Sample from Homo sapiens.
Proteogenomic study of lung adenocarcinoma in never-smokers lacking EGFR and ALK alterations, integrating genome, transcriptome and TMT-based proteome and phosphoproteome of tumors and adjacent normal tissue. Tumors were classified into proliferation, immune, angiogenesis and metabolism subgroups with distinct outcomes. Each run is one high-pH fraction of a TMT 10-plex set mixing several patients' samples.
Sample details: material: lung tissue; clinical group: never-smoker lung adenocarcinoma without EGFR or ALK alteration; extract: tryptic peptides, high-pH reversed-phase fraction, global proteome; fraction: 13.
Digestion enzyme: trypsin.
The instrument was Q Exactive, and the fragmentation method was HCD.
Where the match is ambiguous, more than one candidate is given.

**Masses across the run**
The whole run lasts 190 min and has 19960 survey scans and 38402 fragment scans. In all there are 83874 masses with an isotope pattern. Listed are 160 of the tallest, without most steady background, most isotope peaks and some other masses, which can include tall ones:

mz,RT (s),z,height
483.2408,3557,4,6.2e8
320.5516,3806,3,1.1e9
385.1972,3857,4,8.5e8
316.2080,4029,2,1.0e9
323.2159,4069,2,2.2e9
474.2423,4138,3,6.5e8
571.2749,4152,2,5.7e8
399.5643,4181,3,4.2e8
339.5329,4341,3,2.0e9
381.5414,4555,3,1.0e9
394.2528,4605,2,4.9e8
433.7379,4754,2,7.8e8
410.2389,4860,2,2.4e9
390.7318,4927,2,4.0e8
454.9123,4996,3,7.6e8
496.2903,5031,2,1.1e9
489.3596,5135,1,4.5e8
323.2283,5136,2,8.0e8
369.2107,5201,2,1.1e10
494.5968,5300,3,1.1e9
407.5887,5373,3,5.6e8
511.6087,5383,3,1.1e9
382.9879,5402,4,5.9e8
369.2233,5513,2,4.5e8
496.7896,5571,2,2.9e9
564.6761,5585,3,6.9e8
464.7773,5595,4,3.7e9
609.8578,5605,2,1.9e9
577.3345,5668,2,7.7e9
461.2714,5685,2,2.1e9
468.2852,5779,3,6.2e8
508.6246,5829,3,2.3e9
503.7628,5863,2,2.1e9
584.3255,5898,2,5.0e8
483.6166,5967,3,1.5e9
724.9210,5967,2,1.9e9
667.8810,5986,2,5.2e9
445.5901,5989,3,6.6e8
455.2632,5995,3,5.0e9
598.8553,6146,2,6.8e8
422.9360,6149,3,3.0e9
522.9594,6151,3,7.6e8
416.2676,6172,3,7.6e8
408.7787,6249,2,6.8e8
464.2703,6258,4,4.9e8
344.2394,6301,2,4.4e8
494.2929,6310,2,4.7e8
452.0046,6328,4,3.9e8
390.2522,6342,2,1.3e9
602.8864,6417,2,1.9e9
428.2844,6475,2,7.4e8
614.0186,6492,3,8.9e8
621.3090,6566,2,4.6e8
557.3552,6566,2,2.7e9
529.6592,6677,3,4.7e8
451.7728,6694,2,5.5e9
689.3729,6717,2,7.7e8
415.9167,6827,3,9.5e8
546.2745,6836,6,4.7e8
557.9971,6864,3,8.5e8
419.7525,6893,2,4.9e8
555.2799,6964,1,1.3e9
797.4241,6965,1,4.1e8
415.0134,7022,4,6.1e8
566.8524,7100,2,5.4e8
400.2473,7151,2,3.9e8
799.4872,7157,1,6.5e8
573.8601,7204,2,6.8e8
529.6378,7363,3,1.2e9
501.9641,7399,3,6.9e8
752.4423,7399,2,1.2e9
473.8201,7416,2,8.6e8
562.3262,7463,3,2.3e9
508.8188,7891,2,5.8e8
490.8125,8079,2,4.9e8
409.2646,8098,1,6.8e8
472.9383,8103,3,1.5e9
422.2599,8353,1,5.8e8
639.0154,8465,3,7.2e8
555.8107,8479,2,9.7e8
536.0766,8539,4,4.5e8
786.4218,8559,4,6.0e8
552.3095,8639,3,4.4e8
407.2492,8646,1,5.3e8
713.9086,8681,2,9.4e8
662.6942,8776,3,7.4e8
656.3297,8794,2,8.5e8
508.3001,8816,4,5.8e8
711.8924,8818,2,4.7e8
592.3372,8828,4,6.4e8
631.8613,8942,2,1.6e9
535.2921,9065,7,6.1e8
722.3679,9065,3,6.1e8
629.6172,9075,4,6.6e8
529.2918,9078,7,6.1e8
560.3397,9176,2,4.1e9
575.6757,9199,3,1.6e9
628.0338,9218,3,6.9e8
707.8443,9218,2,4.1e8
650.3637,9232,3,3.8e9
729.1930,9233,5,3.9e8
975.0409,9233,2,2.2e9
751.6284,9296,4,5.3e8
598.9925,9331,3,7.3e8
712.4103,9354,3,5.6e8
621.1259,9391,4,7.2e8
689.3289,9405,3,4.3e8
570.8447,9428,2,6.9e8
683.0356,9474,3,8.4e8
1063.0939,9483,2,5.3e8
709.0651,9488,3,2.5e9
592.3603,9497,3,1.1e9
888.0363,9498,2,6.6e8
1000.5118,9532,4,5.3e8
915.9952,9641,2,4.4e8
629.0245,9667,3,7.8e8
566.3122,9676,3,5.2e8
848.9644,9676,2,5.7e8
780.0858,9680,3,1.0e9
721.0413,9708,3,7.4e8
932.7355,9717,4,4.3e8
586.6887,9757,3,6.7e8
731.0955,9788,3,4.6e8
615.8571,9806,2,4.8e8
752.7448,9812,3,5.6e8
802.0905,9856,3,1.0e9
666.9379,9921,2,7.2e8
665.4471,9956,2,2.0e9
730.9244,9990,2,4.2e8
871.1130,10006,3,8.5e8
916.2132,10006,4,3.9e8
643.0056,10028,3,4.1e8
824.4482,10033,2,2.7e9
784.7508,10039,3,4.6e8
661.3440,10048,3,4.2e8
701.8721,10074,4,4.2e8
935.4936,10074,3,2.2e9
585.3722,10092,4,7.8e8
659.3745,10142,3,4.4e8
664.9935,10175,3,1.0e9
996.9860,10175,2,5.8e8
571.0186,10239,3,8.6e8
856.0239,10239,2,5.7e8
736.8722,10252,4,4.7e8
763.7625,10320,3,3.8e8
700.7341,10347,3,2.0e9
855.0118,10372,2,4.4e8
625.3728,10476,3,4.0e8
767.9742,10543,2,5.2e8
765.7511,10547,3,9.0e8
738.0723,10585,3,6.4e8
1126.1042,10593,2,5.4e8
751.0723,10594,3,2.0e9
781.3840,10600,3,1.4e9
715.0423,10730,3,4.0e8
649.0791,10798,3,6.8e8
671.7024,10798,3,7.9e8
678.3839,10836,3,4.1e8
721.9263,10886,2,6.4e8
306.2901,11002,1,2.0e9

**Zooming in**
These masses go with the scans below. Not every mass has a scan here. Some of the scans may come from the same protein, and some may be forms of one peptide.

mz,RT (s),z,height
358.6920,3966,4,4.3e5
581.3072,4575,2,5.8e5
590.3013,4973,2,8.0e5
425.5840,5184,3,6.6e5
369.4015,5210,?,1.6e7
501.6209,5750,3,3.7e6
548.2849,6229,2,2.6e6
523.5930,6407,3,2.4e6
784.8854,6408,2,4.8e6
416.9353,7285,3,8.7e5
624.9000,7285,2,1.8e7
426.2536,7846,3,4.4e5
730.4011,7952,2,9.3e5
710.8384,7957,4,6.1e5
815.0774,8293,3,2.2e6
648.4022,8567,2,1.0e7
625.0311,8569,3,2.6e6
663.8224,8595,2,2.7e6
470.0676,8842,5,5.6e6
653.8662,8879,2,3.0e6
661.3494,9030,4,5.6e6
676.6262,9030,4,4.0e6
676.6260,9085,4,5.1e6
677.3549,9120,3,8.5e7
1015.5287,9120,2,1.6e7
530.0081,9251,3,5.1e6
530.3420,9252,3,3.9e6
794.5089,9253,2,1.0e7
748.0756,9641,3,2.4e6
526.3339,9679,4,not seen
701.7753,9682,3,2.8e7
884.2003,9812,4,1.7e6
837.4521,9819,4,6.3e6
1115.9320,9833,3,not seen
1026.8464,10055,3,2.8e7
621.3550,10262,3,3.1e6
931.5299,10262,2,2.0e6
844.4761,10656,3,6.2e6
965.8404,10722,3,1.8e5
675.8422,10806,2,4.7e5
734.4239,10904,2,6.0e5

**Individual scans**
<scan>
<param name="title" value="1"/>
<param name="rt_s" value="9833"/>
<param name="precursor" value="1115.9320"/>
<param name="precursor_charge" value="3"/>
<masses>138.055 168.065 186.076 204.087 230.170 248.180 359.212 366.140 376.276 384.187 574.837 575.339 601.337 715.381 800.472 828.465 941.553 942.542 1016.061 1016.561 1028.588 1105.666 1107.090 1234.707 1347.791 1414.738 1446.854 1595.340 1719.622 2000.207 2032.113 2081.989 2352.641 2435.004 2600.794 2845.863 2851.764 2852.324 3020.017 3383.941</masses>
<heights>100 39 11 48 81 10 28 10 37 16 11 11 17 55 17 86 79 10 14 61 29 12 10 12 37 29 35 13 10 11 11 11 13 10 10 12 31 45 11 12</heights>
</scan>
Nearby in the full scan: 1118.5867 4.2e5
Proposed sequence: (+229.16)-ELENLLSQEEEENIVLEEENK(+229.16)K(+229.16)
How sure: near certain
Protein: Golgin subfamily B member 1 (GOLGB1, Q14789)
Fragment matches: 230.170 is whole tag, 359.212 is b1+, 376.276 is y1+, 601.337 is b3+, 715.381 is b4+, 800.472 is a5+, 828.465 is b5+, 941.553 is b6+, 1028.588 is b7+, 1105.666 is y5+, 1234.707 is y6+, 1347.791 is y7+, 1414.738 is b10+, 1446.854 is y8+

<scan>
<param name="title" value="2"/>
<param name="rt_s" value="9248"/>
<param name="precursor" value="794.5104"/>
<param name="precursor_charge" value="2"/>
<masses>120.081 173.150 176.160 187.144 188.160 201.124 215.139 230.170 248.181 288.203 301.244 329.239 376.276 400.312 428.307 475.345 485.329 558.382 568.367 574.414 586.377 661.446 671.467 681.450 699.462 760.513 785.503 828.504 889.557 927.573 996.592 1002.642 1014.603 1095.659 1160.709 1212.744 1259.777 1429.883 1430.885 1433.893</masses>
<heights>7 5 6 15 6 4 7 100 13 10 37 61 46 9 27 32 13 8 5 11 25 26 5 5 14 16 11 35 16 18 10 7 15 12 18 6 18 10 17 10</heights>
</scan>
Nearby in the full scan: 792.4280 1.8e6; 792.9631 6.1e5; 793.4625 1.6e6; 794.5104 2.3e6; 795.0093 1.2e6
Proposed sequence: (+229.16)-VVGTIEVSVVK(+229.16)
How sure: near certain
Protein: Inositol polyphosphate 4-phosphatase type II (INPP4B, O15327)
Fragment matches: 187.144 is TI-CO internal, 215.139 is TI internal, 230.170 is whole tag, 301.244 is a1+, 329.239 is b1+, 376.276 is y1+, 400.312 is a2+, 428.307 is b2+, 475.345 is y2+, 485.329 is b3+, 558.382 is a4+, 568.367 is b4-H2O+, 574.414 is y3+, 586.377 is b4+, 661.446 is y4+, 671.467 is a5+, 681.450 is b5-H2O+, 699.462 is b5+, 760.513 is y5+, 785.503 is precursor-H2O++, 828.504 is b6+, 889.557 is y6+, 927.573 is b7+, 996.592 is b8-H2O+, 1002.642 is y7+, 1014.603 is b8+, 1095.659 is b9-H2O+, 1160.709 is y9+, 1212.744 is b10+, 1259.777 is y10+

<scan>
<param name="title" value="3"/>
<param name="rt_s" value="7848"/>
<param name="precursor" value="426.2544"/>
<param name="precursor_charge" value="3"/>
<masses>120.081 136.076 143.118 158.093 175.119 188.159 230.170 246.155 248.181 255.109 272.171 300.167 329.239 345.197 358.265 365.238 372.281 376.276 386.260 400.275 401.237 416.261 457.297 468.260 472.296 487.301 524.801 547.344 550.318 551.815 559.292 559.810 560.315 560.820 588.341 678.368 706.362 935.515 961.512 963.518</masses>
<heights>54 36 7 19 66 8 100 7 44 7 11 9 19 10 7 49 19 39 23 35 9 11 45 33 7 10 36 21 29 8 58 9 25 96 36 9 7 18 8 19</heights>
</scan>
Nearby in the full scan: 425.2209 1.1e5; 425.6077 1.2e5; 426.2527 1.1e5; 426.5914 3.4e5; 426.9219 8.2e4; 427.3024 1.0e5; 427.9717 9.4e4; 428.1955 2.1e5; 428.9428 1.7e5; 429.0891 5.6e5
Proposed sequence: (+229.16)-GVAMVTAVAAR with an M+2 precursor
How sure: near certain
Protein: Hexokinase-3 (HK3, P52790)
Fragment matches: 158.093 is y1-NH3+, 175.119 is y1+, 230.170 is whole tag, 246.155 is y2+, 300.167 is y3-NH3+, 358.265 is a2+, 386.260 is b2+, 416.261 is y4+, 457.297 is b3+, 487.301 is y5+, 588.341 is b4+

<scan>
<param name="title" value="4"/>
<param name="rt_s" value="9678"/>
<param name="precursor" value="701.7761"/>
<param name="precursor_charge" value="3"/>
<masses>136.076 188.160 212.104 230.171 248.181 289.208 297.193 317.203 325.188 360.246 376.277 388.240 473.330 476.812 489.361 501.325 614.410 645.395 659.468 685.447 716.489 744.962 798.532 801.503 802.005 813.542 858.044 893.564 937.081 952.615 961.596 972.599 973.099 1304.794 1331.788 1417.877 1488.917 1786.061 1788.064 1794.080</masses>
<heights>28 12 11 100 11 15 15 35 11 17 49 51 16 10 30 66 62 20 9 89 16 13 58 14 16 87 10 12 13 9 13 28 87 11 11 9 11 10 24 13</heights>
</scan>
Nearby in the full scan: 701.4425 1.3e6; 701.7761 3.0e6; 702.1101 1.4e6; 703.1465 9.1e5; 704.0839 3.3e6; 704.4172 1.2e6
Proposed sequence: (+229.16)-SALLALYTARPGGILK(+229.16) with an M+1 precursor
How sure: near certain
Protein: Inositol polyphosphate 4-phosphatase type II (INPP4B, O15327)
Fragment matches: 136.076 is imm Y, 212.104 is PGG internal, 230.171 is whole tag, 289.208 is a1+, 317.203 is b1+, 325.188 is PGGI internal, 360.246 is a2+, 376.277 is y1+, 388.240 is b2+, 473.330 is a3+, 476.812 is y7-NH3++, 489.361 is y2+, 501.325 is b3+, 614.410 is b4+, 645.395 is b10++, 659.468 is y4+, 685.447 is b5+, 716.489 is y5+, 744.962 is y12++, 798.532 is b6+, 801.503 is y13++, 802.005 is y13++ isotope, 813.542 is y6+, 858.044 is y14++, 893.564 is y15++, 952.615 is y7-NH3+, 961.596 is b7+, 1304.794 is y10+, 1417.877 is y11+, 1488.917 is y12+

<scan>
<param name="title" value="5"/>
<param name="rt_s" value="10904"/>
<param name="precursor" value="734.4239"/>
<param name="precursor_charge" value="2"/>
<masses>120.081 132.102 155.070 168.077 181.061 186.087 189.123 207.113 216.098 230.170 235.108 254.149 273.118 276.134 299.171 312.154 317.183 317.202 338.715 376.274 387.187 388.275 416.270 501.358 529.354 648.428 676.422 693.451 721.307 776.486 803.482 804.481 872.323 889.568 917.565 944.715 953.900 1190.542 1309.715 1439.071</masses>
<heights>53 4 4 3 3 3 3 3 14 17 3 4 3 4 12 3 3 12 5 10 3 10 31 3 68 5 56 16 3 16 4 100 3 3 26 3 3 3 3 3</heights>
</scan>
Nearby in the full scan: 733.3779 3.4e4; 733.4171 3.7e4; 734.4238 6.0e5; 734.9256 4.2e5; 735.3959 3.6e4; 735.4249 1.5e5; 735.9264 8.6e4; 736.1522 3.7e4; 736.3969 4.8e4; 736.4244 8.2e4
Proposed sequence: (+229.16)-SVLFQIFSQGI
How sure: near certain
Protein: Inactive ubiquitin thioesterase OTULINL (OTULINL, Q9NUU6)
Fragment matches: 120.081 is imm F, 132.102 is y1+, 186.087 is QG internal, 189.123 is y2+, 207.113 is FS-CO internal, 216.098 is SQ internal, 230.170 is whole tag, 235.108 is FS internal, 273.118 is SQG internal, 276.134 is FQ internal, 299.171 is y3-H2O+, 317.183 is y3+, 317.202 is b1+, 387.187 is y4-NH3+, 388.275 is a2+, 416.270 is b2+, 501.358 is a3+, 529.354 is b3+, 648.428 is a4+, 676.422 is b4+, 776.486 is a5+, 804.481 is b5+, 889.568 is a6+, 917.565 is b6+

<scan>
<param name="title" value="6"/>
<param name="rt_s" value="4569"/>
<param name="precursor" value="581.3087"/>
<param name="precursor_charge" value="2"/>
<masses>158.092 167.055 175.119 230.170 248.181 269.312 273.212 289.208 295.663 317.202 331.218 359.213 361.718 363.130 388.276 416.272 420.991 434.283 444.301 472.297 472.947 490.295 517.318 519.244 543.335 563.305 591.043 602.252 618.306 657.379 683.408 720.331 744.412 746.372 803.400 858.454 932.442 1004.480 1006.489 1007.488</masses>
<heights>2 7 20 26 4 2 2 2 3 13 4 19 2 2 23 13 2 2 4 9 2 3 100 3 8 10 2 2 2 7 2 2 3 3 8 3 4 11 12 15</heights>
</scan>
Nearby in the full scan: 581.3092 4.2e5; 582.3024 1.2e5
Proposed sequence: (+229.16)-EIANSNER
How sure: very likely
Protein: Transcription factor AP-4 (TFAP4, Q01664)
Fragment matches: 158.092 is y1-NH3+, 175.119 is y1+, 230.170 is whole tag, 331.218 is a1+, 359.213 is b1+, 444.301 is a2+, 472.297 is b2+, 543.335 is b3+, 602.252 is y5-NH3+, 657.379 is b4+, 744.412 is b5+, 803.400 is y7+, 858.454 is b6+

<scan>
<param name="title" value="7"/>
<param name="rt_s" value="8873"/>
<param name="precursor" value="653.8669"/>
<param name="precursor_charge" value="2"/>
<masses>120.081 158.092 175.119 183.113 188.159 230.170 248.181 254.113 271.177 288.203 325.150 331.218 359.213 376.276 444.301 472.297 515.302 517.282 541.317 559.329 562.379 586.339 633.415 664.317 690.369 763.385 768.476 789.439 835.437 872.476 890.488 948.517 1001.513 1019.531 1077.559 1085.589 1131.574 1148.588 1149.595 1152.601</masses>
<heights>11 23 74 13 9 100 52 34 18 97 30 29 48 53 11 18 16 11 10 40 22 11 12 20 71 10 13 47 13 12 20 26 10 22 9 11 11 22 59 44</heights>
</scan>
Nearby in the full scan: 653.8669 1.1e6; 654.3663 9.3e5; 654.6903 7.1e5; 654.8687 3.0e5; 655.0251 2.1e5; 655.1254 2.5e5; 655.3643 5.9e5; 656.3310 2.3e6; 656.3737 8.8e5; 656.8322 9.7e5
Proposed sequence: (+229.16)-ELSMVTELR
How sure: near certain
Protein: Golgin subfamily B member 1 (GOLGB1, Q14789)
Fragment matches: 158.092 is y1-NH3+, 175.119 is y1+, 230.170 is whole tag, 271.177 is y2-NH3+, 288.203 is y2+, 331.218 is a1+, 359.213 is b1+, 444.301 is a2+, 472.297 is b2+, 541.317 is b3-H2O+, 559.329 is b3+, 690.369 is b4+, 789.439 is b5+, 835.437 is y7+, 872.476 is b6-H2O+, 890.488 is b6+, 948.517 is y8+, 1001.513 is b7-H2O+, 1019.531 is b7+

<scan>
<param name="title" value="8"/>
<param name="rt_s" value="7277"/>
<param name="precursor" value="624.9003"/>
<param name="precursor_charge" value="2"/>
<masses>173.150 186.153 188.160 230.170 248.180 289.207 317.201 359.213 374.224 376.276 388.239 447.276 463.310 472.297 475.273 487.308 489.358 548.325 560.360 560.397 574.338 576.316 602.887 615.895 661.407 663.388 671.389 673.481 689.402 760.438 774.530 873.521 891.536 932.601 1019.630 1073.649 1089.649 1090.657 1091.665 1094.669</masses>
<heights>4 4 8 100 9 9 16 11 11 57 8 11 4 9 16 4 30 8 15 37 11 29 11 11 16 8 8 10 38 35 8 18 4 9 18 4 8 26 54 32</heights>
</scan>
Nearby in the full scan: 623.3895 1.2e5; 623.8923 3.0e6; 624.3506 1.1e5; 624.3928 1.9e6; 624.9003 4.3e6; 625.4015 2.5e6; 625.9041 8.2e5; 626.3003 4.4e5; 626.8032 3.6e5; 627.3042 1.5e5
Proposed sequence: (+229.16)-SGTTIALK(+229.16)
How sure: near certain
Protein: Protein diaphanous homolog 1 (DIAPH1, O60610)
Fragment matches: 230.170 is whole tag, 289.207 is a1+, 317.201 is b1+, 374.224 is b2+, 376.276 is y1+, 447.276 is a3+, 475.273 is b3+, 489.358 is y2+, 548.325 is a4+, 560.397 is y3+, 576.316 is b4+, 615.895 is precursor-H2O++, 661.407 is a5+, 671.389 is b5-H2O+, 673.481 is y4+, 689.402 is b5+, 760.438 is b6+, 774.530 is y5+, 873.521 is b7+, 932.601 is y7+

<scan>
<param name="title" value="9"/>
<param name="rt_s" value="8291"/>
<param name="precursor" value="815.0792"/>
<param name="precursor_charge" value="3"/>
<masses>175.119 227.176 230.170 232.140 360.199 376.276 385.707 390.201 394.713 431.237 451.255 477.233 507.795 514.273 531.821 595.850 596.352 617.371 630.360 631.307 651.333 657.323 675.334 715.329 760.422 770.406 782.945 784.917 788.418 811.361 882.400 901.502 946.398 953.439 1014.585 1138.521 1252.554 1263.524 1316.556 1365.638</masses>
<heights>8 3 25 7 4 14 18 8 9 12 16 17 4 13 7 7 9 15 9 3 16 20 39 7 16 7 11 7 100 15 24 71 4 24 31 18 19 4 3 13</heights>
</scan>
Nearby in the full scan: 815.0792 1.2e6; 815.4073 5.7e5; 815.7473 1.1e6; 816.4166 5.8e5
Proposed sequence: (+229.16)-C(+57.02)SPTLLLLNGQAAC(+57.02)HM(+15.99)AQGR
How sure: near certain
Protein: Coatomer subunit epsilon (COPE, O14579)
Fragment matches: 175.119 is y1+, 227.176 is LL internal, 230.170 is whole tag, 232.140 is y2+, 360.199 is y3+, 390.201 is b1+, 431.237 is y4+, 477.233 is b2+, 514.273 is y5-CH4SO+, 651.333 is y6-CH4SO+, 657.323 is b4-H2O+, 675.334 is b4+, 715.329 is y6+, 760.422 is a5+, 770.406 is b5-H2O+, 788.418 is b5+, 811.361 is y7-CH4SO+, 882.400 is y8-CH4SO+, 901.502 is b6+, 946.398 is y8+, 953.439 is y9-CH4SO+, 1014.585 is b7+, 1138.521 is y11-CH4SO+, 1252.554 is y12-CH4SO+, 1316.556 is y12+, 1365.638 is y13-CH4SO+

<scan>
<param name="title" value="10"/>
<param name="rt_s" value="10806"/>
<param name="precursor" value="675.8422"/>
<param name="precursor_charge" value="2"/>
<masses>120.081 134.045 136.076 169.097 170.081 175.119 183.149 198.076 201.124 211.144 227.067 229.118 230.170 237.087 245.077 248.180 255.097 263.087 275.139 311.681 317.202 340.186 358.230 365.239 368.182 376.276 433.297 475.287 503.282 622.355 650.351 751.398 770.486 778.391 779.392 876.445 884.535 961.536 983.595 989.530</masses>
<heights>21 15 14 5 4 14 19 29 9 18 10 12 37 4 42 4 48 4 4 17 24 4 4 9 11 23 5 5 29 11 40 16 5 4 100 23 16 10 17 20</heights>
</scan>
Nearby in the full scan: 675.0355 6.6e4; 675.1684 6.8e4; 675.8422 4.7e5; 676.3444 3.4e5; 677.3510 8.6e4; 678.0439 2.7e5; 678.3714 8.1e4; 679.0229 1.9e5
Proposed sequence: (+229.16)-SWFEPLVED
How sure: near certain
Protein: Apolipoprotein E (APOE, P02649)
Fragment matches: 120.081 is imm F, 134.045 is y1+, 183.149 is PL-CO internal, 201.124 is VE-CO internal, 211.144 is PL internal, 229.118 is VE internal, 230.170 is whole tag, 245.077 is y2-H2O+, 263.087 is y2+, 317.202 is b1+, 340.186 is EPL internal, 475.287 is a2+, 503.282 is b2+, 622.355 is a3+, 650.351 is b3+, 751.398 is a4+, 779.392 is b4+, 876.445 is b5+, 961.536 is a6+, 989.530 is b6+

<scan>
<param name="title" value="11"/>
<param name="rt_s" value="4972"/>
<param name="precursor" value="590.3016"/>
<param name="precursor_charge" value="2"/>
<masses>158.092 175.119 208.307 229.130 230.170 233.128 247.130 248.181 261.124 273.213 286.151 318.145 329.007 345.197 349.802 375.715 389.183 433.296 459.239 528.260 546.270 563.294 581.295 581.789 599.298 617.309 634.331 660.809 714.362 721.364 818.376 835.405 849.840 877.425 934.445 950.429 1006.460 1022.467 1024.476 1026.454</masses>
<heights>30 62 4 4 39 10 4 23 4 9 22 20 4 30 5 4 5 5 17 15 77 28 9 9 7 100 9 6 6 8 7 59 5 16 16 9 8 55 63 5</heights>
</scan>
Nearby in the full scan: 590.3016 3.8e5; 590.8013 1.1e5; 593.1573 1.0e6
Proposed sequence: (+229.16)-DNSAPYGAR
How sure: near certain
Protein: Fructose-1,6-bisphosphatase 1 (FBP1, P09467)
Fragment matches: 158.092 is y1-NH3+, 175.119 is y1+, 229.130 is y2-NH3+, 230.170 is whole tag, 233.128 is PY-CO internal, 261.124 is PY internal, 286.151 is y3-NH3+, 318.145 is PYG internal, 345.197 is b1+, 389.183 is APYG internal, 459.239 is b2+, 528.260 is b3-H2O+, 546.270 is b3+, 563.294 is y5+, 581.295 is precursor-H2O++, 581.789 is precursor-NH3++, 599.298 is b4-H2O+, 617.309 is b4+, 634.331 is y6+, 714.362 is b5+, 721.364 is y7+, 818.376 is y8-NH3+, 835.405 is y8+, 877.425 is b6+, 934.445 is b7+

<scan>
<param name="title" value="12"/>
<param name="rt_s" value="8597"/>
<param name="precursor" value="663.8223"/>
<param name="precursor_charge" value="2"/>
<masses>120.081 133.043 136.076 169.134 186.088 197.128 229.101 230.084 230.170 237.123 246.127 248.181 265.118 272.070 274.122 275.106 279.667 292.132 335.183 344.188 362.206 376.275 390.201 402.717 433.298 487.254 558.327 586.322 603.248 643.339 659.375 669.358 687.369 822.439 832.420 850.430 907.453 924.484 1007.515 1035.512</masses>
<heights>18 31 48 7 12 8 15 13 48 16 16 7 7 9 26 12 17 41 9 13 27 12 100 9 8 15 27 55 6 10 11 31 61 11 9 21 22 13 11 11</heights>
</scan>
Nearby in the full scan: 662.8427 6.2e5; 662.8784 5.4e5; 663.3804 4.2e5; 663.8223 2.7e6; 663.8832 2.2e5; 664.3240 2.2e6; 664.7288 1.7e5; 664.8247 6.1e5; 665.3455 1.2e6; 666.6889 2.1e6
Proposed sequence: (+229.16)-C(+57.02)PVTYGQC(+57.02)L
How sure: near certain
Protein: Antileukoproteinase (SLPI, P03973)
Fragment matches: 133.043 is imm C(cam), 136.076 is imm Y, 169.134 is PV-CO internal, 186.088 is GQ internal, 197.128 is PV internal, 230.170 is whole tag, 237.123 is TY-CO internal, 265.118 is TY internal, 274.122 is y2-H2O+, 292.132 is y2+, 362.206 is a1+, 390.201 is b1+, 487.254 is b2+, 558.327 is a3+, 586.322 is b3+, 659.375 is a4+, 669.358 is b4-H2O+, 687.369 is b4+, 822.439 is a5+, 832.420 is b5-H2O+, 850.430 is b5+, 907.453 is b6+, 1007.515 is a7+, 1035.512 is b7+

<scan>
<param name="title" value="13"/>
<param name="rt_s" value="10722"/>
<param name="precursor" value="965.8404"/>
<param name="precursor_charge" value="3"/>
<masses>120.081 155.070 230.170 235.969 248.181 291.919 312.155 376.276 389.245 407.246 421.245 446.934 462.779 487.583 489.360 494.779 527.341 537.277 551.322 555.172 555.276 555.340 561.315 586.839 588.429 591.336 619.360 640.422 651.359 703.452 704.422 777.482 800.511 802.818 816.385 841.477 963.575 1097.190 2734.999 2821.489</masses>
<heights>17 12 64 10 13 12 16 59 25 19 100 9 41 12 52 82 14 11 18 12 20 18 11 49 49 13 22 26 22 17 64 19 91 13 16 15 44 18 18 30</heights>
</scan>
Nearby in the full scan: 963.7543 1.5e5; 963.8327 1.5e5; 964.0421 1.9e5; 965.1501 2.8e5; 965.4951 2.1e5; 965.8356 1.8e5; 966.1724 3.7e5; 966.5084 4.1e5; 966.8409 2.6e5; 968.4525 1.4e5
Proposed sequence: (+229.16)-M(+15.99)TLLHFLAELC(+57.02)ENDYPDVLK(+229.16)
How sure: near certain
Protein: Protein diaphanous homolog 1 (DIAPH1, O60610)
Fragment matches: 120.081 is imm F, 230.170 is whole tag, 312.155 is PDV internal, 376.276 is y1+, 421.245 is b5++, 489.360 is y2+, 494.779 is b6++, 527.341 is b3-CH4SO+, 551.322 is b7++, 586.839 is b8++, 588.429 is y3+, 591.336 is b3+, 640.422 is b4-CH4SO+, 651.359 is b9++, 703.452 is y4+, 704.422 is b4+, 777.482 is b5-CH4SO+, 800.511 is y5+, 841.477 is b5+, 963.575 is y6+

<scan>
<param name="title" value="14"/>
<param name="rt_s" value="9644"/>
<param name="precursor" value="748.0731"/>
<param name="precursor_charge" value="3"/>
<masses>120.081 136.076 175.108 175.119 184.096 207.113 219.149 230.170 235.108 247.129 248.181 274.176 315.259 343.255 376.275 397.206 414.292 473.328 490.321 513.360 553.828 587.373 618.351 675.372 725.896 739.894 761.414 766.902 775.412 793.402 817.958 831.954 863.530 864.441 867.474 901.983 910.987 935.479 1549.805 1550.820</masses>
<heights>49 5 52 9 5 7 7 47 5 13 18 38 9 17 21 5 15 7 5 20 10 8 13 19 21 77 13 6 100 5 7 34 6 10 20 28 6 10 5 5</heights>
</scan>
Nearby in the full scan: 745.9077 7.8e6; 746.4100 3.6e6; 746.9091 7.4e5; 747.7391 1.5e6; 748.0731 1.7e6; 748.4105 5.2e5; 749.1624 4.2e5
Proposed sequence: unknown

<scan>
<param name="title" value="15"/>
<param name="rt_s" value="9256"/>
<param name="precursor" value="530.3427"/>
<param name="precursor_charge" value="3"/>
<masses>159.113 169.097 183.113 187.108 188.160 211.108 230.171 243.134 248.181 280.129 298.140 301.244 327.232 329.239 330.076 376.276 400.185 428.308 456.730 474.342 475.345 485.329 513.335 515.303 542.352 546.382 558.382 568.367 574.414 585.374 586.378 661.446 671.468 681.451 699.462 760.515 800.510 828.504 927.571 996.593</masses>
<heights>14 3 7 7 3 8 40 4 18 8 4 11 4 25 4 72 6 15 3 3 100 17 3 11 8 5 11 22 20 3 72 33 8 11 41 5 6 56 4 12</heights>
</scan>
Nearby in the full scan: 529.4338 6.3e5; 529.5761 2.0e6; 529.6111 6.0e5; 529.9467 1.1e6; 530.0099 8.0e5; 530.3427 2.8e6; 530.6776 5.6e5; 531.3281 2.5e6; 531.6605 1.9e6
Proposed sequence: (+229.16)-VVGTIEVSVVK(+229.16) with an M+1 precursor
How sure: near certain
Protein: Inositol polyphosphate 4-phosphatase type II (INPP4B, O15327)
Fragment matches: 159.113 is VS-CO internal, 169.097 is VS-H2O internal, 187.108 is VS internal, 230.171 is whole tag, 243.134 is IE internal, 301.244 is a1+, 329.239 is b1+, 376.276 is y1+, 428.308 is b2+, 475.345 is y2+, 485.329 is b3+, 558.382 is a4+, 568.367 is b4-H2O+, 574.414 is y3+, 586.378 is b4+, 661.446 is y4+, 671.468 is a5+, 681.451 is b5-H2O+, 699.462 is b5+, 760.515 is y5+, 800.510 is a6+, 828.504 is b6+, 927.571 is b7+, 996.593 is b8-H2O+

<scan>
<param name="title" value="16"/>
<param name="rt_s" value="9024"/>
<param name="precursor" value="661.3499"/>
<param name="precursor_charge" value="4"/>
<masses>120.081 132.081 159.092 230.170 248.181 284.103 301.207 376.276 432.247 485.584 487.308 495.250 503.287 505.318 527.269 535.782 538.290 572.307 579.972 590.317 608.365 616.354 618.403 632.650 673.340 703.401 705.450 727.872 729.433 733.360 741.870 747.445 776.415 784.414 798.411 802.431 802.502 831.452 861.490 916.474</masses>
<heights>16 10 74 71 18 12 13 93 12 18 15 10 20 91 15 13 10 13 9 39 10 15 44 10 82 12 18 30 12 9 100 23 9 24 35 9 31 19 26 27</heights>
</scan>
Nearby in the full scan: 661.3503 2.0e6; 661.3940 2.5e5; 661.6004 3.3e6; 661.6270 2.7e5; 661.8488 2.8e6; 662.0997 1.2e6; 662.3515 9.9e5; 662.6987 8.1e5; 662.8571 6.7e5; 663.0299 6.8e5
Proposed sequence: (+229.16)-AMASLQNERDHLWNELEK(+229.16)
How sure: near certain
Protein: Golgin subfamily B member 1 (GOLGB1, Q14789)
Fragment matches: 159.092 is imm W, 230.170 is whole tag, 301.207 is b1+, 376.276 is y1+, 432.247 is b2+, 487.308 is y2-H2O+, 503.287 is b3+, 505.318 is y2+, 535.782 is y15++++, 572.307 is b4-H2O+, 590.317 is b4+, 618.403 is y3+, 632.650 is b14+++, 673.340 is b10++, 703.401 is b5+, 729.433 is y4-H2O+, 733.360 is b11-NH3++, 741.870 is b11++, 747.445 is y4+, 776.415 is y10-NH3++, 798.411 is b12++, 831.452 is b6+, 861.490 is y5+

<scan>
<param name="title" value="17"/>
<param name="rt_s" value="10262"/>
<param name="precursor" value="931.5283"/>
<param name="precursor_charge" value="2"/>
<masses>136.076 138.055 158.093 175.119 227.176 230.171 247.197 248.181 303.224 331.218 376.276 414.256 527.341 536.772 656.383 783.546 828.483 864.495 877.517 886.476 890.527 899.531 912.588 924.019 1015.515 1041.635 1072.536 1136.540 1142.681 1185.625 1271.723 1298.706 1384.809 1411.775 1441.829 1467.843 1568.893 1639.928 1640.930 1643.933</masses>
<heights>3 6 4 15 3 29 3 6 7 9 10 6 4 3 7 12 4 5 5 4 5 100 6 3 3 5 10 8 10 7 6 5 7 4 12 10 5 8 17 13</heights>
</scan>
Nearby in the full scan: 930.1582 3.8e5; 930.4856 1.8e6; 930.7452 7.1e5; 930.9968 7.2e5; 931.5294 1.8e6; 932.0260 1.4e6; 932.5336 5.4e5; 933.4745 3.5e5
Proposed sequence: (+229.16)-TM(+15.99)LETEEGILLLVR
How sure: near certain
Protein: Protein diaphanous homolog 1 (DIAPH1, O60610)
Fragment matches: 158.093 is y1-NH3+, 175.119 is y1+, 230.171 is whole tag, 303.224 is a1+, 331.218 is b1+, 414.256 is b2-CH4SO+, 527.341 is b3-CH4SO+, 656.383 is b4-CH4SO+, 783.546 is y7+, 886.476 is b6-CH4SO+, 899.531 is precursor-CH4SO++, 912.588 is y8+, 1015.515 is b7-CH4SO+, 1041.635 is y9+, 1072.536 is b8-CH4SO+, 1136.540 is b8+, 1142.681 is y10+, 1185.625 is b9-CH4SO+, 1271.723 is y11+, 1298.706 is b10-CH4SO+, 1384.809 is y12+, 1467.843 is y13-CH4SO+

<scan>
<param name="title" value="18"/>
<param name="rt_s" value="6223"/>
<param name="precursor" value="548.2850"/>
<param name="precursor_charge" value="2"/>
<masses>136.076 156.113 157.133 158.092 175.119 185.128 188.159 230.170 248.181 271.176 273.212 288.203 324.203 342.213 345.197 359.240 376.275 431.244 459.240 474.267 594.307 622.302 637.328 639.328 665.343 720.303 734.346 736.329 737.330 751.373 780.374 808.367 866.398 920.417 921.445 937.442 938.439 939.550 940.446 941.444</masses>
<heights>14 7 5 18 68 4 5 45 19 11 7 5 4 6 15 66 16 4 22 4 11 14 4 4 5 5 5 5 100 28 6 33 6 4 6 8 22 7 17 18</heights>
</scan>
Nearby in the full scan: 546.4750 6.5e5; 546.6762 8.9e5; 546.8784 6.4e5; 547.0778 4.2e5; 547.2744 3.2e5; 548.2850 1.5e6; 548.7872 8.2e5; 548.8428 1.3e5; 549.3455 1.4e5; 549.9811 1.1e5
Proposed sequence: (+229.16)-DNYDALR
How sure: near certain
Protein: Inactive ubiquitin thioesterase OTULINL (OTULINL, Q9NUU6)
Fragment matches: 136.076 is imm Y, 157.133 is AL-CO internal, 158.092 is y1-NH3+, 175.119 is y1+, 185.128 is AL internal, 230.170 is whole tag, 271.176 is y2-NH3+, 288.203 is y2+, 342.213 is y3-NH3+, 345.197 is b1+, 359.240 is y3+, 431.244 is a2+, 459.240 is b2+, 474.267 is y4+, 594.307 is a3+, 622.302 is b3+, 637.328 is y5+, 720.303 is b4-NH3+, 734.346 is y6-NH3+, 737.330 is b4+, 751.373 is y6+, 780.374 is a5+, 808.367 is b5+, 921.445 is b6+

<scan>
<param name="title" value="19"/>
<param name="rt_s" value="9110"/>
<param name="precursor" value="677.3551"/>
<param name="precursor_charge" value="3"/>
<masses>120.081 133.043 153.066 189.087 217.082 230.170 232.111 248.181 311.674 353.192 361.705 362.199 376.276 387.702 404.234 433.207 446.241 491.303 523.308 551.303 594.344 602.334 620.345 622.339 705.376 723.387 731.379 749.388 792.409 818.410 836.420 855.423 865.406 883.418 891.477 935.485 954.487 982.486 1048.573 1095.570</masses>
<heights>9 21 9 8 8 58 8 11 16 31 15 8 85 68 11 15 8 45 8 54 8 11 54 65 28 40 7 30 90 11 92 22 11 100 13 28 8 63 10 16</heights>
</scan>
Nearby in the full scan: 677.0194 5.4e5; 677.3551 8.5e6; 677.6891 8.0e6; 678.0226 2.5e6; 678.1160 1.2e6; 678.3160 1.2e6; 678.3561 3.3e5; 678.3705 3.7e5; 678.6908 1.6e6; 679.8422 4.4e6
Proposed sequence: (+229.16)-SSFATC(+57.02)VLVSEEDK(+229.16)
How sure: near certain
Protein: Fructose-1,6-bisphosphatase 1 (FBP1, P09467)
Fragment matches: 120.081 is imm F, 133.043 is imm C(cam), 189.087 is SE-CO internal, 217.082 is SE internal, 230.170 is whole tag, 376.276 is y1+, 404.234 is b2+, 491.303 is y2+, 523.308 is a3+, 551.303 is b3+, 594.344 is a4+, 602.334 is y3-H2O+, 620.345 is y3+, 622.339 is b4+, 705.376 is b5-H2O+, 723.387 is b5+, 731.379 is y4-H2O+, 749.388 is y4+, 818.410 is y5-H2O+, 836.420 is y5+, 855.423 is a6+, 865.406 is b6-H2O+, 883.418 is b6+, 935.485 is y6+, 954.487 is a7+, 982.486 is b7+, 1048.573 is y7+, 1095.570 is b8+

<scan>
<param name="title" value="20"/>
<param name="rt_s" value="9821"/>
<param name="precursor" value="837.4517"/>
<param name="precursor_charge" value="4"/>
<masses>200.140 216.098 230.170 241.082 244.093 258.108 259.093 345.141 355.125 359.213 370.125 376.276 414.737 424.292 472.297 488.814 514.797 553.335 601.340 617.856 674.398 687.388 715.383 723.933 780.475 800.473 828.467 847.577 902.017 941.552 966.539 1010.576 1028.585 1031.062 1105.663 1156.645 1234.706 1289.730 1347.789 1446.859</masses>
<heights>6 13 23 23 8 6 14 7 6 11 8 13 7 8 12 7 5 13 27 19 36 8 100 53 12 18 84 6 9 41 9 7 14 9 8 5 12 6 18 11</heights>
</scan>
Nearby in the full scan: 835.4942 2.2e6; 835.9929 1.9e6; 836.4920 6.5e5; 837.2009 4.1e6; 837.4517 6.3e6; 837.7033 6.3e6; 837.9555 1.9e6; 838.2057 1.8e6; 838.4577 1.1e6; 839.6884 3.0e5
Proposed sequence: (+229.16)-ELENLLSQEEEENIVLEEENK(+229.16)K(+229.16) with an M+1 precursor
How sure: near certain
Protein: Golgin subfamily B member 1 (GOLGB1, Q14789)
Fragment matches: 216.098 is SQ internal, 230.170 is whole tag, 241.082 is EE-H2O internal, 244.093 is EN internal, 258.108 is QE internal, 259.093 is EE internal, 345.141 is SQE internal, 359.213 is b1+, 376.276 is y1+, 424.292 is y3++, 472.297 is b2+, 488.814 is y4++, 553.335 is y5++, 601.340 is b3+, 617.856 is y6++, 674.398 is y7++, 687.388 is a4+, 715.383 is b4+, 723.933 is y8++, 780.475 is y9++, 800.473 is a5+, 828.467 is b5+, 847.577 is y3+, 902.017 is y11++, 941.552 is b6+, 966.539 is y12++, 1010.576 is b7-H2O+, 1028.585 is b7+, 1031.062 is y13++, 1105.663 is y5+, 1156.645 is b8+, 1234.706 is y6+, 1347.789 is y7+, 1446.859 is y8+

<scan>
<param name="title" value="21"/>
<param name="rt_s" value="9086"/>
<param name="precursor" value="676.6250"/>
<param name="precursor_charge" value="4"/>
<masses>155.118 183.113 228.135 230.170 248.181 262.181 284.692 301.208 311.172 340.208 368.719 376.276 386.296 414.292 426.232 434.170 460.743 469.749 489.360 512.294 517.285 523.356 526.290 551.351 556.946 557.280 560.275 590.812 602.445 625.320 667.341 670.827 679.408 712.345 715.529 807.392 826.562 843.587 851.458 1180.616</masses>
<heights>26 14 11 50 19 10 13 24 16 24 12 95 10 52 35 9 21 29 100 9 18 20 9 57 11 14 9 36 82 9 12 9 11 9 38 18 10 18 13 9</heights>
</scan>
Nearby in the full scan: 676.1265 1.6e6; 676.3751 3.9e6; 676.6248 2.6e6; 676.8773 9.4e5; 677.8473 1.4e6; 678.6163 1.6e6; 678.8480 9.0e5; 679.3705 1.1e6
Proposed sequence: (+229.16)-ALHQGDSLEC(+57.02)TAM(+15.99)TVQILLK(+229.16) with an M+1 precursor
How sure: very likely
Protein: Coatomer subunit epsilon (COPE, O14579)
Fragment matches: 228.135 is VQ internal, 230.170 is whole tag, 301.208 is b1+, 340.208 is b4++, 368.719 is b5++, 376.276 is y1+, 386.296 is a2+, 414.292 is b2+, 426.232 is b6++, 460.743 is b7-H2O++, 469.749 is b7++, 489.360 is y2+, 517.285 is b8-H2O++, 523.356 is a3+, 526.290 is b8++, 551.351 is b3+, 590.812 is b9++, 602.445 is y3+, 670.827 is b10++, 679.408 is b4+, 712.345 is b11-H2O++, 715.529 is y4+, 826.562 is y5-NH3+, 843.587 is y5+, 851.458 is b6+, 1180.616 is b9+

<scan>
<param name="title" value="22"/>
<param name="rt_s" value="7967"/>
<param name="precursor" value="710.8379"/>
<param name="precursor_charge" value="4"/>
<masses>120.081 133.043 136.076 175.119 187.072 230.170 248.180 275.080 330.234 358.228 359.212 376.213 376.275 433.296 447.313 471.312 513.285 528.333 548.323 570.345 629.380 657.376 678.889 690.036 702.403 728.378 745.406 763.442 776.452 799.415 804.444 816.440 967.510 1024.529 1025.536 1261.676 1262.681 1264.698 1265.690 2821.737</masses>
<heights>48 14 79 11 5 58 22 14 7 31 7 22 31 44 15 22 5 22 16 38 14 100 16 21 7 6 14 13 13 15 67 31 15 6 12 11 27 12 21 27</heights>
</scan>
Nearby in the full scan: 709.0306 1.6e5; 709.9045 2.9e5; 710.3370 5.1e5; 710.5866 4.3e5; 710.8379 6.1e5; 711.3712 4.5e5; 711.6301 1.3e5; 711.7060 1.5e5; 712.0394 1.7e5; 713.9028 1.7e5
Proposed sequence: (+229.16)-QIGEFYGATEC(+57.02)NC(+57.02)SIANM(+15.99)DGK(+229.16) with an M+1 precursor
How sure: very likely
Protein: Long-chain fatty acid transport protein 1 (SLC27A1, Q6PCB7)
Fragment matches: 120.081 is imm F, 133.043 is imm C(cam), 136.076 is imm Y, 187.072 is GE internal, 230.170 is whole tag, 275.080 is C(+57.02)N internal, 330.234 is a1+, 358.228 is b1+, 376.275 is y1+, 433.296 is y2+, 471.312 is b2+, 528.333 is b3+, 548.323 is y3+, 629.380 is a4+, 657.376 is b4+, 745.406 is y5-CH4SO+, 776.452 is a5+, 804.444 is b5+, 816.440 is y6-CH4SO+, 967.510 is b6+, 1024.529 is b7+, 1025.536 is b7+ isotope

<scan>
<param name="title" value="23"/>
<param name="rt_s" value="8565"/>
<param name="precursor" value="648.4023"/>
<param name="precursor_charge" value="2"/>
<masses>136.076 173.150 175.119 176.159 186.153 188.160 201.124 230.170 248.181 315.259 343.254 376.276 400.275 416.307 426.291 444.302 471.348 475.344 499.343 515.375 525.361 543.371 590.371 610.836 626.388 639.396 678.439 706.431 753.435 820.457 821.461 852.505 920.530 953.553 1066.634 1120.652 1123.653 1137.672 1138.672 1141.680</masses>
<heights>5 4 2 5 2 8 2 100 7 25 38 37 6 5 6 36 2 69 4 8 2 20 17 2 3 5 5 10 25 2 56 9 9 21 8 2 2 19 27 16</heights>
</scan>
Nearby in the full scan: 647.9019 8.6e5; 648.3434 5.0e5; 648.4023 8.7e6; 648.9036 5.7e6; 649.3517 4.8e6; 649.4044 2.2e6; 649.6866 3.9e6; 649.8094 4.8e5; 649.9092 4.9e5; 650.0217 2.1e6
Proposed sequence: (+229.16)-LTVYDVK(+229.16)
How sure: near certain
Protein: Inositol polyphosphate 4-phosphatase type II (INPP4B, O15327)
Fragment matches: 136.076 is imm Y, 201.124 is TV internal, 230.170 is whole tag, 315.259 is a1+, 343.254 is b1+, 376.276 is y1+, 416.307 is a2+, 426.291 is b2-H2O+, 444.302 is b2+, 475.344 is y2+, 515.375 is a3+, 525.361 is b3-H2O+, 543.371 is b3+, 590.371 is y3+, 639.396 is precursor-H2O++, 678.439 is a4+, 706.431 is b4+, 753.435 is y4+, 821.461 is b5+, 852.505 is y5+, 920.530 is b6+, 953.553 is y6+

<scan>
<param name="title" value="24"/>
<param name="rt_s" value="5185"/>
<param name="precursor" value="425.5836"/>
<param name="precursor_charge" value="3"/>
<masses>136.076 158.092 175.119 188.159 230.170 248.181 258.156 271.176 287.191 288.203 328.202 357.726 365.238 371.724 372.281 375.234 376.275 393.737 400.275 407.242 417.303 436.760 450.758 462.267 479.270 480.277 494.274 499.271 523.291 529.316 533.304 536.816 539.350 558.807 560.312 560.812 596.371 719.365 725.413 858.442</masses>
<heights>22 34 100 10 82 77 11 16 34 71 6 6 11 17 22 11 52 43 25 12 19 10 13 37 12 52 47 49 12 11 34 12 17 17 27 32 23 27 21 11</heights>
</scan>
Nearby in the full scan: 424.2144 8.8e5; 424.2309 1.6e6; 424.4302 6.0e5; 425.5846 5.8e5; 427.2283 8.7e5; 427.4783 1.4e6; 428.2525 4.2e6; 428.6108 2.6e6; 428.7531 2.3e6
Proposed sequence: (+229.16)-GLRGEASSLR
How sure: near certain
Protein: Hexokinase-3 (HK3, P52790)
Fragment matches: 158.092 is y1-NH3+, 175.119 is y1+, 230.170 is whole tag, 271.176 is y2-NH3+, 287.191 is b1+, 288.203 is y2+, 371.724 is b5++, 372.281 is a2+, 375.234 is y3+, 400.275 is b2+, 407.242 is b6++, 450.758 is b7++, 462.267 is y4+, 494.274 is b8++, 533.304 is y5+, 539.350 is b3-NH3+, 596.371 is b4-NH3+, 719.365 is y7+, 725.413 is b5-NH3+, 858.442 is y8-NH3+

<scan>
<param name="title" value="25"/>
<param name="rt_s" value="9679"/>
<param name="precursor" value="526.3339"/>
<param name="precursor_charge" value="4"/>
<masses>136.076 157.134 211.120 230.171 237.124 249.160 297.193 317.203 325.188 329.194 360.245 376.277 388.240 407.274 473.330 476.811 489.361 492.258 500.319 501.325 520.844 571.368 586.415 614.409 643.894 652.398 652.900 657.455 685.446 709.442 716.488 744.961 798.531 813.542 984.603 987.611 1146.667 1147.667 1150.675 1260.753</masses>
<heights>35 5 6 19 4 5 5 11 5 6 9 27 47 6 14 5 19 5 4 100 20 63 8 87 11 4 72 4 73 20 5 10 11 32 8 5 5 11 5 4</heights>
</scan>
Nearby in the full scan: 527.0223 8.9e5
Proposed sequence: (+229.16)-SALLALYTARPGGILK(+229.16)
How sure: near certain
Protein: Inositol polyphosphate 4-phosphatase type II (INPP4B, O15327)
Fragment matches: 136.076 is imm Y, 230.171 is whole tag, 317.203 is b1+, 325.188 is PGGI internal, 329.194 is TAR internal, 360.245 is a2+, 376.277 is y1+, 388.240 is b2+, 407.274 is y6++, 473.330 is a3+, 476.811 is y7-NH3++, 489.361 is y2+, 492.258 is YTAR internal, 501.325 is b3+, 520.844 is y8++, 571.368 is y9++, 586.415 is a4+, 614.409 is b4+, 643.894 is y10-H2O++, 652.900 is y10++, 657.455 is a5+, 685.446 is b5+, 709.442 is y11++, 716.488 is y5+, 744.961 is y12++, 798.531 is b6+, 813.542 is y6+

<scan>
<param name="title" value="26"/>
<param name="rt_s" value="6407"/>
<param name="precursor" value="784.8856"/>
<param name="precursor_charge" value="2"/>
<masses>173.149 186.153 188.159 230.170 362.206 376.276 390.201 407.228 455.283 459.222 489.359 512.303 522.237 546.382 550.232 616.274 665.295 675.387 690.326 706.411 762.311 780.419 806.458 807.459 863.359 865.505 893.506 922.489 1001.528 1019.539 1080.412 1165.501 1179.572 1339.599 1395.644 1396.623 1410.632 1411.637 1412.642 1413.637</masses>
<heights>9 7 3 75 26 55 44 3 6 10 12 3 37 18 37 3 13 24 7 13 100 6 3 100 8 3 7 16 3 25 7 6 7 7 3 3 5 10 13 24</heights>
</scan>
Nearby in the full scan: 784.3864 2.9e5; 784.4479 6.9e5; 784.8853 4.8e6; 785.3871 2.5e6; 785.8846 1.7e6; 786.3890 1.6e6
Proposed sequence: (+229.16)-C(+57.02)C(+57.02)PDTC(+57.02)GIK(+229.16)
How sure: near certain
Protein: Antileukoproteinase (SLPI, P03973)
Fragment matches: 230.170 is whole tag, 362.206 is a1+, 376.276 is y1+, 390.201 is b1+, 489.359 is y2+, 522.237 is a2+, 546.382 is y3+, 550.232 is b2+, 706.411 is y4+, 762.311 is b4+, 807.459 is y5+, 863.359 is b5+, 922.489 is y6+, 1001.528 is y7-H2O+, 1019.539 is y7+, 1080.412 is b7+, 1179.572 is y8+

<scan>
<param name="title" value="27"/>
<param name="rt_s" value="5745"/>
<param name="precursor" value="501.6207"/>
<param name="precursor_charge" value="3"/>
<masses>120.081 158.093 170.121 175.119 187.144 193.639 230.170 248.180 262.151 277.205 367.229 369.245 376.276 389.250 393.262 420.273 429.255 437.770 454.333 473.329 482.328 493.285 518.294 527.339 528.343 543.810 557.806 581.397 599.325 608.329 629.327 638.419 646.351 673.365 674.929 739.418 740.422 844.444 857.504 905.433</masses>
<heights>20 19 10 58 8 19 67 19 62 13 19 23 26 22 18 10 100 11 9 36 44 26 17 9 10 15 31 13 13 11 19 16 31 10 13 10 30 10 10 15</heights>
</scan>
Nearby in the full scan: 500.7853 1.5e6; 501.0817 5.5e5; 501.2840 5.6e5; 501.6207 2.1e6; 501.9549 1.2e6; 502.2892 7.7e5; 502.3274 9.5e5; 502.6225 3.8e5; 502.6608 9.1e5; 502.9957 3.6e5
Proposed sequence: (+229.16)-RLVGSDQETLR
How sure: near certain
Protein: Mitochondrial adenyl nucleotide antiporter SLC25A25 (SLC25A25, Q6KCM7)
Fragment matches: 158.093 is y1-NH3+, 175.119 is y1+, 193.639 is b1++, 230.170 is whole tag, 389.250 is y3+, 429.255 is b6++, 482.328 is b2-NH3+, 493.285 is b7++, 518.294 is y4+, 557.806 is b8++, 581.397 is b3-NH3+, 599.325 is b9-H2O++, 608.329 is b9++, 629.327 is y5-NH3+, 638.419 is b4-NH3+, 646.351 is y5+, 857.504 is b6+, 905.433 is y8+

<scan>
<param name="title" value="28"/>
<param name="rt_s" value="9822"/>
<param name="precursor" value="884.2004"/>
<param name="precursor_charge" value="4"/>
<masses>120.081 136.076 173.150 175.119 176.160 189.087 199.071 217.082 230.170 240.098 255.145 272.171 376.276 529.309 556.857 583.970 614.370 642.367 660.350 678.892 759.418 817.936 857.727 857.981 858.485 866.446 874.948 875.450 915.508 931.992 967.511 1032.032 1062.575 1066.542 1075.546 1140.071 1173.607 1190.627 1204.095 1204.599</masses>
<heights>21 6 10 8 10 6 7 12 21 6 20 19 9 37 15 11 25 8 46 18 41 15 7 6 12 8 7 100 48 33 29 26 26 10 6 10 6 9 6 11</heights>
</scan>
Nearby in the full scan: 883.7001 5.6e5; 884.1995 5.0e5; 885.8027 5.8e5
Proposed sequence: (+229.16)-M(+15.99)LSELK(+229.16)DEYDDLAESEQFGVVMGTVPR with an M+1 precursor
How sure: very likely
Protein: Protein diaphanous homolog 1 (DIAPH1, O60610)
Fragment matches: 120.081 is imm F, 136.076 is imm Y, 175.119 is y1+, 189.087 is SE-CO internal, 199.071 is SE-H2O internal, 217.082 is SE internal, 230.170 is whole tag, 255.145 is y2-NH3+, 272.171 is y2+, 529.309 is y5+, 642.367 is b4-CH4SO+, 660.350 is y6+, 759.418 is y7+, 858.485 is y8+, 915.508 is y9+, 1062.575 is y10+, 1173.607 is y11-NH3+, 1190.627 is y11+

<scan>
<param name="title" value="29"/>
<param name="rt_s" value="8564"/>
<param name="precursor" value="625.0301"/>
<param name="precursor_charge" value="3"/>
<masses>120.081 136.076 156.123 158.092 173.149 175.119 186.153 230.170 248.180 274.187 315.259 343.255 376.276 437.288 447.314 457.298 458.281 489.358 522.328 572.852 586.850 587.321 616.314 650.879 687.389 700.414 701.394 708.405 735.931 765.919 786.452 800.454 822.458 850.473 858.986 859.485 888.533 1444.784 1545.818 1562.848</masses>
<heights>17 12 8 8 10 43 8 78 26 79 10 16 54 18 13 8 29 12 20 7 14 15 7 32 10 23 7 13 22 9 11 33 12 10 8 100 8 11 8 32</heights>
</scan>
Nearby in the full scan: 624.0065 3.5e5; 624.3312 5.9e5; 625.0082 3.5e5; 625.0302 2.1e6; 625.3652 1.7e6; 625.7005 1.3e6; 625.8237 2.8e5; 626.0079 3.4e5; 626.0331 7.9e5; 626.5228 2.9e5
Proposed sequence: (+229.16)-LDEVK(+229.16)EQVAEVR
How sure: near certain
Protein: Apolipoprotein E (APOE, P02649)
Fragment matches: 158.092 is y1-NH3+, 175.119 is y1+, 230.170 is whole tag, 274.187 is y2+, 315.259 is a1+, 343.255 is b1+, 458.281 is b2+, 522.328 is b5++, 586.850 is b6++, 587.321 is b3+, 650.879 is b7++, 700.414 is b8++, 701.394 is y6+, 708.405 is y10++, 735.931 is b9++, 765.919 is y11++, 800.454 is b10++

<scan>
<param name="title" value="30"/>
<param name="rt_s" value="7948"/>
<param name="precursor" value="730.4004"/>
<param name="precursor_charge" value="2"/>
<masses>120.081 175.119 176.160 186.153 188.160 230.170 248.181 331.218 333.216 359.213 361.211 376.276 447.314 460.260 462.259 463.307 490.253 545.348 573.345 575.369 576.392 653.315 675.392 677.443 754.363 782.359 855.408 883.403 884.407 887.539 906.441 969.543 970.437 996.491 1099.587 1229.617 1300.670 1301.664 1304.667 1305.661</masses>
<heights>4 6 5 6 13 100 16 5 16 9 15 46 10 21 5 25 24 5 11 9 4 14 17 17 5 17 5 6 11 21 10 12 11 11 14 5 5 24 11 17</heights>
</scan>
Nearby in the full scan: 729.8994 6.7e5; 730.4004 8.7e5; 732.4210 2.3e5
Proposed sequence: (+229.16)-MEYETLSK(+229.16) with an M+1 precursor
How sure: near certain
Protein: Golgin subfamily B member 1 (GOLGB1, Q14789)
Fragment matches: 230.170 is whole tag, 333.216 is a1+, 361.211 is b1+, 376.276 is y1+, 462.259 is a2+, 463.307 is y2+, 490.253 is b2+, 576.392 is y3+, 653.315 is b3+, 677.443 is y4+, 754.363 is a4+, 782.359 is b4+, 855.408 is a5+, 883.403 is b5+, 884.407 is b5+ isotope, 969.543 is y6+, 996.491 is b6+

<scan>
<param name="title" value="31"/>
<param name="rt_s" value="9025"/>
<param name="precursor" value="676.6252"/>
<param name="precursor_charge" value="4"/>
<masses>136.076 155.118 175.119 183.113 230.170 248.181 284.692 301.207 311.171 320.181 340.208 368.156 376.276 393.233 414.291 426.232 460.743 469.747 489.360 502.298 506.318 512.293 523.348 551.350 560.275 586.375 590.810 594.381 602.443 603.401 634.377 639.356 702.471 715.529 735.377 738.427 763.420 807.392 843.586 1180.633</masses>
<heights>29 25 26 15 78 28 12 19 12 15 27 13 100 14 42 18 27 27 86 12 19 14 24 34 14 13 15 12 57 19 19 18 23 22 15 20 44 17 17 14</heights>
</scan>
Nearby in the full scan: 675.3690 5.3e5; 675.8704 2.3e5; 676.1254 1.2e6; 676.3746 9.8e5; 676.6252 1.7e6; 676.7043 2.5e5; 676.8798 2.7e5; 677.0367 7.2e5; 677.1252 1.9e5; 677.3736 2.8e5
Proposed sequence: (+229.16)-ALHQGDSLEC(+57.02)TAM(+15.99)TVQILLK(+229.16) with an M+1 precursor
How sure: very likely
Protein: Coatomer subunit epsilon (COPE, O14579)
Fragment matches: 230.170 is whole tag, 301.207 is b1+, 340.208 is b4++, 376.276 is y1+, 414.291 is b2+, 426.232 is b6++, 460.743 is b7-H2O++, 469.747 is b7++, 489.360 is y2+, 551.350 is b3+, 590.810 is b9++, 602.443 is y3+, 715.529 is y4+, 843.586 is y5+

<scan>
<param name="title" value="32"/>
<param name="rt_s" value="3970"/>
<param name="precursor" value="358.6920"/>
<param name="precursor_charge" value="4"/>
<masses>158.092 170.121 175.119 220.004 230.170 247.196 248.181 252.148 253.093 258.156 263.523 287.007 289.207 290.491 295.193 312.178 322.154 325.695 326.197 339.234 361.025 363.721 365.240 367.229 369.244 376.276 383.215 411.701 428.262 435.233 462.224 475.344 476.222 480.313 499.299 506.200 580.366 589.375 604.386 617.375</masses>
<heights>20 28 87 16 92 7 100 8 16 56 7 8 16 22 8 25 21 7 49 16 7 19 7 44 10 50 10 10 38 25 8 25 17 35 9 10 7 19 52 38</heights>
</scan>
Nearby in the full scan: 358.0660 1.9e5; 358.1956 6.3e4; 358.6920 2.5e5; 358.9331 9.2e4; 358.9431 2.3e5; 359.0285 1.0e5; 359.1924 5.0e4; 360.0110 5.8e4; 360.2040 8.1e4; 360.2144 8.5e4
Proposed sequence: (+229.16)-HLHHDAGIM(+15.99)R
How sure: near certain
Protein: Golgin subfamily B member 1 (GOLGB1, Q14789)
Fragment matches: 158.092 is y1-NH3+, 175.119 is y1+, 230.170 is whole tag, 252.148 is b4+++, 258.156 is y2-CH4SO+, 290.491 is b5+++, 322.154 is y2+, 339.234 is a1+, 367.229 is b1+, 428.262 is y4-CH4SO+, 480.313 is b2+, 499.299 is y5-CH4SO+, 589.375 is a3+, 617.375 is b3+

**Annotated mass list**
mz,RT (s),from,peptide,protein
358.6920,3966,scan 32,(+229.16)-HLHHDAGIM(+15.99)R,GOLGB1
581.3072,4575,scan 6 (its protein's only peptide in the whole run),(+229.16)-EIANSNER,TFAP4 (rests on one peptide)
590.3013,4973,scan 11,(+229.16)-DNSAPYGAR,FBP1
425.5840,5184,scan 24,(+229.16)-GLRGEASSLR,HK3
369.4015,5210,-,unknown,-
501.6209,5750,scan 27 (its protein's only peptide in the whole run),(+229.16)-RLVGSDQETLR,SLC25A25 (rests on one peptide)
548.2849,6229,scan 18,(+229.16)-DNYDALR,OTULINL
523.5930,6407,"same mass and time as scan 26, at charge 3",(+229.16)-C(+57.02)C(+57.02)PDTC(+57.02)GIK(+229.16),SLPI
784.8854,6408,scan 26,(+229.16)-C(+57.02)C(+57.02)PDTC(+57.02)GIK(+229.16),SLPI
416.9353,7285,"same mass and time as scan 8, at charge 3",(+229.16)-SGTTIALK(+229.16),DIAPH1
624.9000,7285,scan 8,(+229.16)-SGTTIALK(+229.16),DIAPH1
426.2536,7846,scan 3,(+229.16)-GVAMVTAVAAR with an M+2 precursor,HK3
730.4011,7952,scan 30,(+229.16)-MEYETLSK(+229.16) with an M+1 precursor,GOLGB1
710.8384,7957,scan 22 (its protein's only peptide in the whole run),(+229.16)-QIGEFYGATEC(+57.02)NC(+57.02)SIANM(+15.99)DGK(+229.16) with an M+1 precursor,SLC27A1 (rests on one peptide)
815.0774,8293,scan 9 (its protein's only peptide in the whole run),(+229.16)-C(+57.02)SPTLLLLNGQAAC(+57.02)HM(+15.99)AQGR,COPE (rests on one peptide)
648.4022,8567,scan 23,(+229.16)-LTVYDVK(+229.16),INPP4B
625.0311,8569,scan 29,(+229.16)-LDEVK(+229.16)EQVAEVR,APOE
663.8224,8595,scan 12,(+229.16)-C(+57.02)PVTYGQC(+57.02)L,SLPI
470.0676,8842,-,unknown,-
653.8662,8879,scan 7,(+229.16)-ELSMVTELR,GOLGB1
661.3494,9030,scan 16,(+229.16)-AMASLQNERDHLWNELEK(+229.16),GOLGB1
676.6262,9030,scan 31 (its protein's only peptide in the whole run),(+229.16)-ALHQGDSLEC(+57.02)TAM(+15.99)TVQILLK(+229.16) with an M+1 precursor,COPE (rests on one peptide)
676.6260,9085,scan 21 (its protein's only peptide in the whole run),(+229.16)-ALHQGDSLEC(+57.02)TAM(+15.99)TVQILLK(+229.16) with an M+1 precursor,COPE (rests on one peptide)
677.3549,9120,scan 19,(+229.16)-SSFATC(+57.02)VLVSEEDK(+229.16),FBP1
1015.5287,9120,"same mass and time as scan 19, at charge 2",(+229.16)-SSFATC(+57.02)VLVSEEDK(+229.16),FBP1
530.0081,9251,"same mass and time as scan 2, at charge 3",(+229.16)-VVGTIEVSVVK(+229.16),INPP4B
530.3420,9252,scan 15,(+229.16)-VVGTIEVSVVK(+229.16) with an M+1 precursor,INPP4B
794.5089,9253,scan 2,(+229.16)-VVGTIEVSVVK(+229.16),INPP4B
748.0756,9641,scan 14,unknown,-
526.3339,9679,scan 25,(+229.16)-SALLALYTARPGGILK(+229.16),INPP4B
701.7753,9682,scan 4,(+229.16)-SALLALYTARPGGILK(+229.16) with an M+1 precursor,INPP4B
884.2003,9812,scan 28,(+229.16)-M(+15.99)LSELK(+229.16)DEYDDLAESEQFGVVMGTVPR with an M+1 precursor,DIAPH1
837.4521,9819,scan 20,(+229.16)-ELENLLSQEEEENIVLEEENK(+229.16)K(+229.16) with an M+1 precursor,GOLGB1
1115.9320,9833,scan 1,(+229.16)-ELENLLSQEEEENIVLEEENK(+229.16)K(+229.16),GOLGB1
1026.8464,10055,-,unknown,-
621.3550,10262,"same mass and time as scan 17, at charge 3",(+229.16)-TM(+15.99)LETEEGILLLVR,DIAPH1
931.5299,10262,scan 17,(+229.16)-TM(+15.99)LETEEGILLLVR,DIAPH1
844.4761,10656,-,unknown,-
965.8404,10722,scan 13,(+229.16)-M(+15.99)TLLHFLAELC(+57.02)ENDYPDVLK(+229.16),DIAPH1
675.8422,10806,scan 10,(+229.16)-SWFEPLVED,APOE
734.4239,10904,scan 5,(+229.16)-SVLFQIFSQGI,OTULINL

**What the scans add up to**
- Scans 1, 7, 16, 20, 30 and 32: 5 peptides of Golgin subfamily B member 1 (GOLGB1, Q14789). These scans cover residues 755-763, 1733-1740, 2412-2433, 2686-2695 and 2837-2854 of its 3259 residues.
- Scans 2, 4, 15, 23 and 25: 3 peptides of Inositol polyphosphate 4-phosphatase type II (INPP4B, O15327). These scans cover residues 112-118, 175-185 and 468-483 of its 924 residues.
- Scans 3 and 24: 2 peptides of Hexokinase-3 (HK3, P52790). These scans cover residues 465-475 and 511-520 of its 923 residues.
- Scans 5 and 18: 2 peptides of Inactive ubiquitin thioesterase OTULINL (OTULINL, Q9NUU6). These scans cover residues 136-153 of its 356 residues.
- Scans 8, 13, 17 and 28: 4 peptides of Protein diaphanous homolog 1 (DIAPH1, O60610). These scans cover residues 233-246, 304-311, 906-932 and 1017-1036 of its 1272 residues.
- Scans 9, 21 and 31: 2 peptides of Coatomer subunit epsilon (COPE, O14579). These scans cover residues 139-158 and 212-231 of its 308 residues.
- Scans 10 and 29: 2 peptides of Apolipoprotein E (APOE, P02649). These scans cover residues 247-258 and 281-289 of its 317 residues.
- Scans 11 and 19: 2 peptides of Fructose-1,6-bisphosphatase 1 (FBP1, P09467). These scans cover residues 88-101 and 236-244 of its 338 residues.
- Scans 12 and 26: 2 peptides of Antileukoproteinase (SLPI, P03973). These scans cover residues 63-71 and 89-97 of its 132 residues.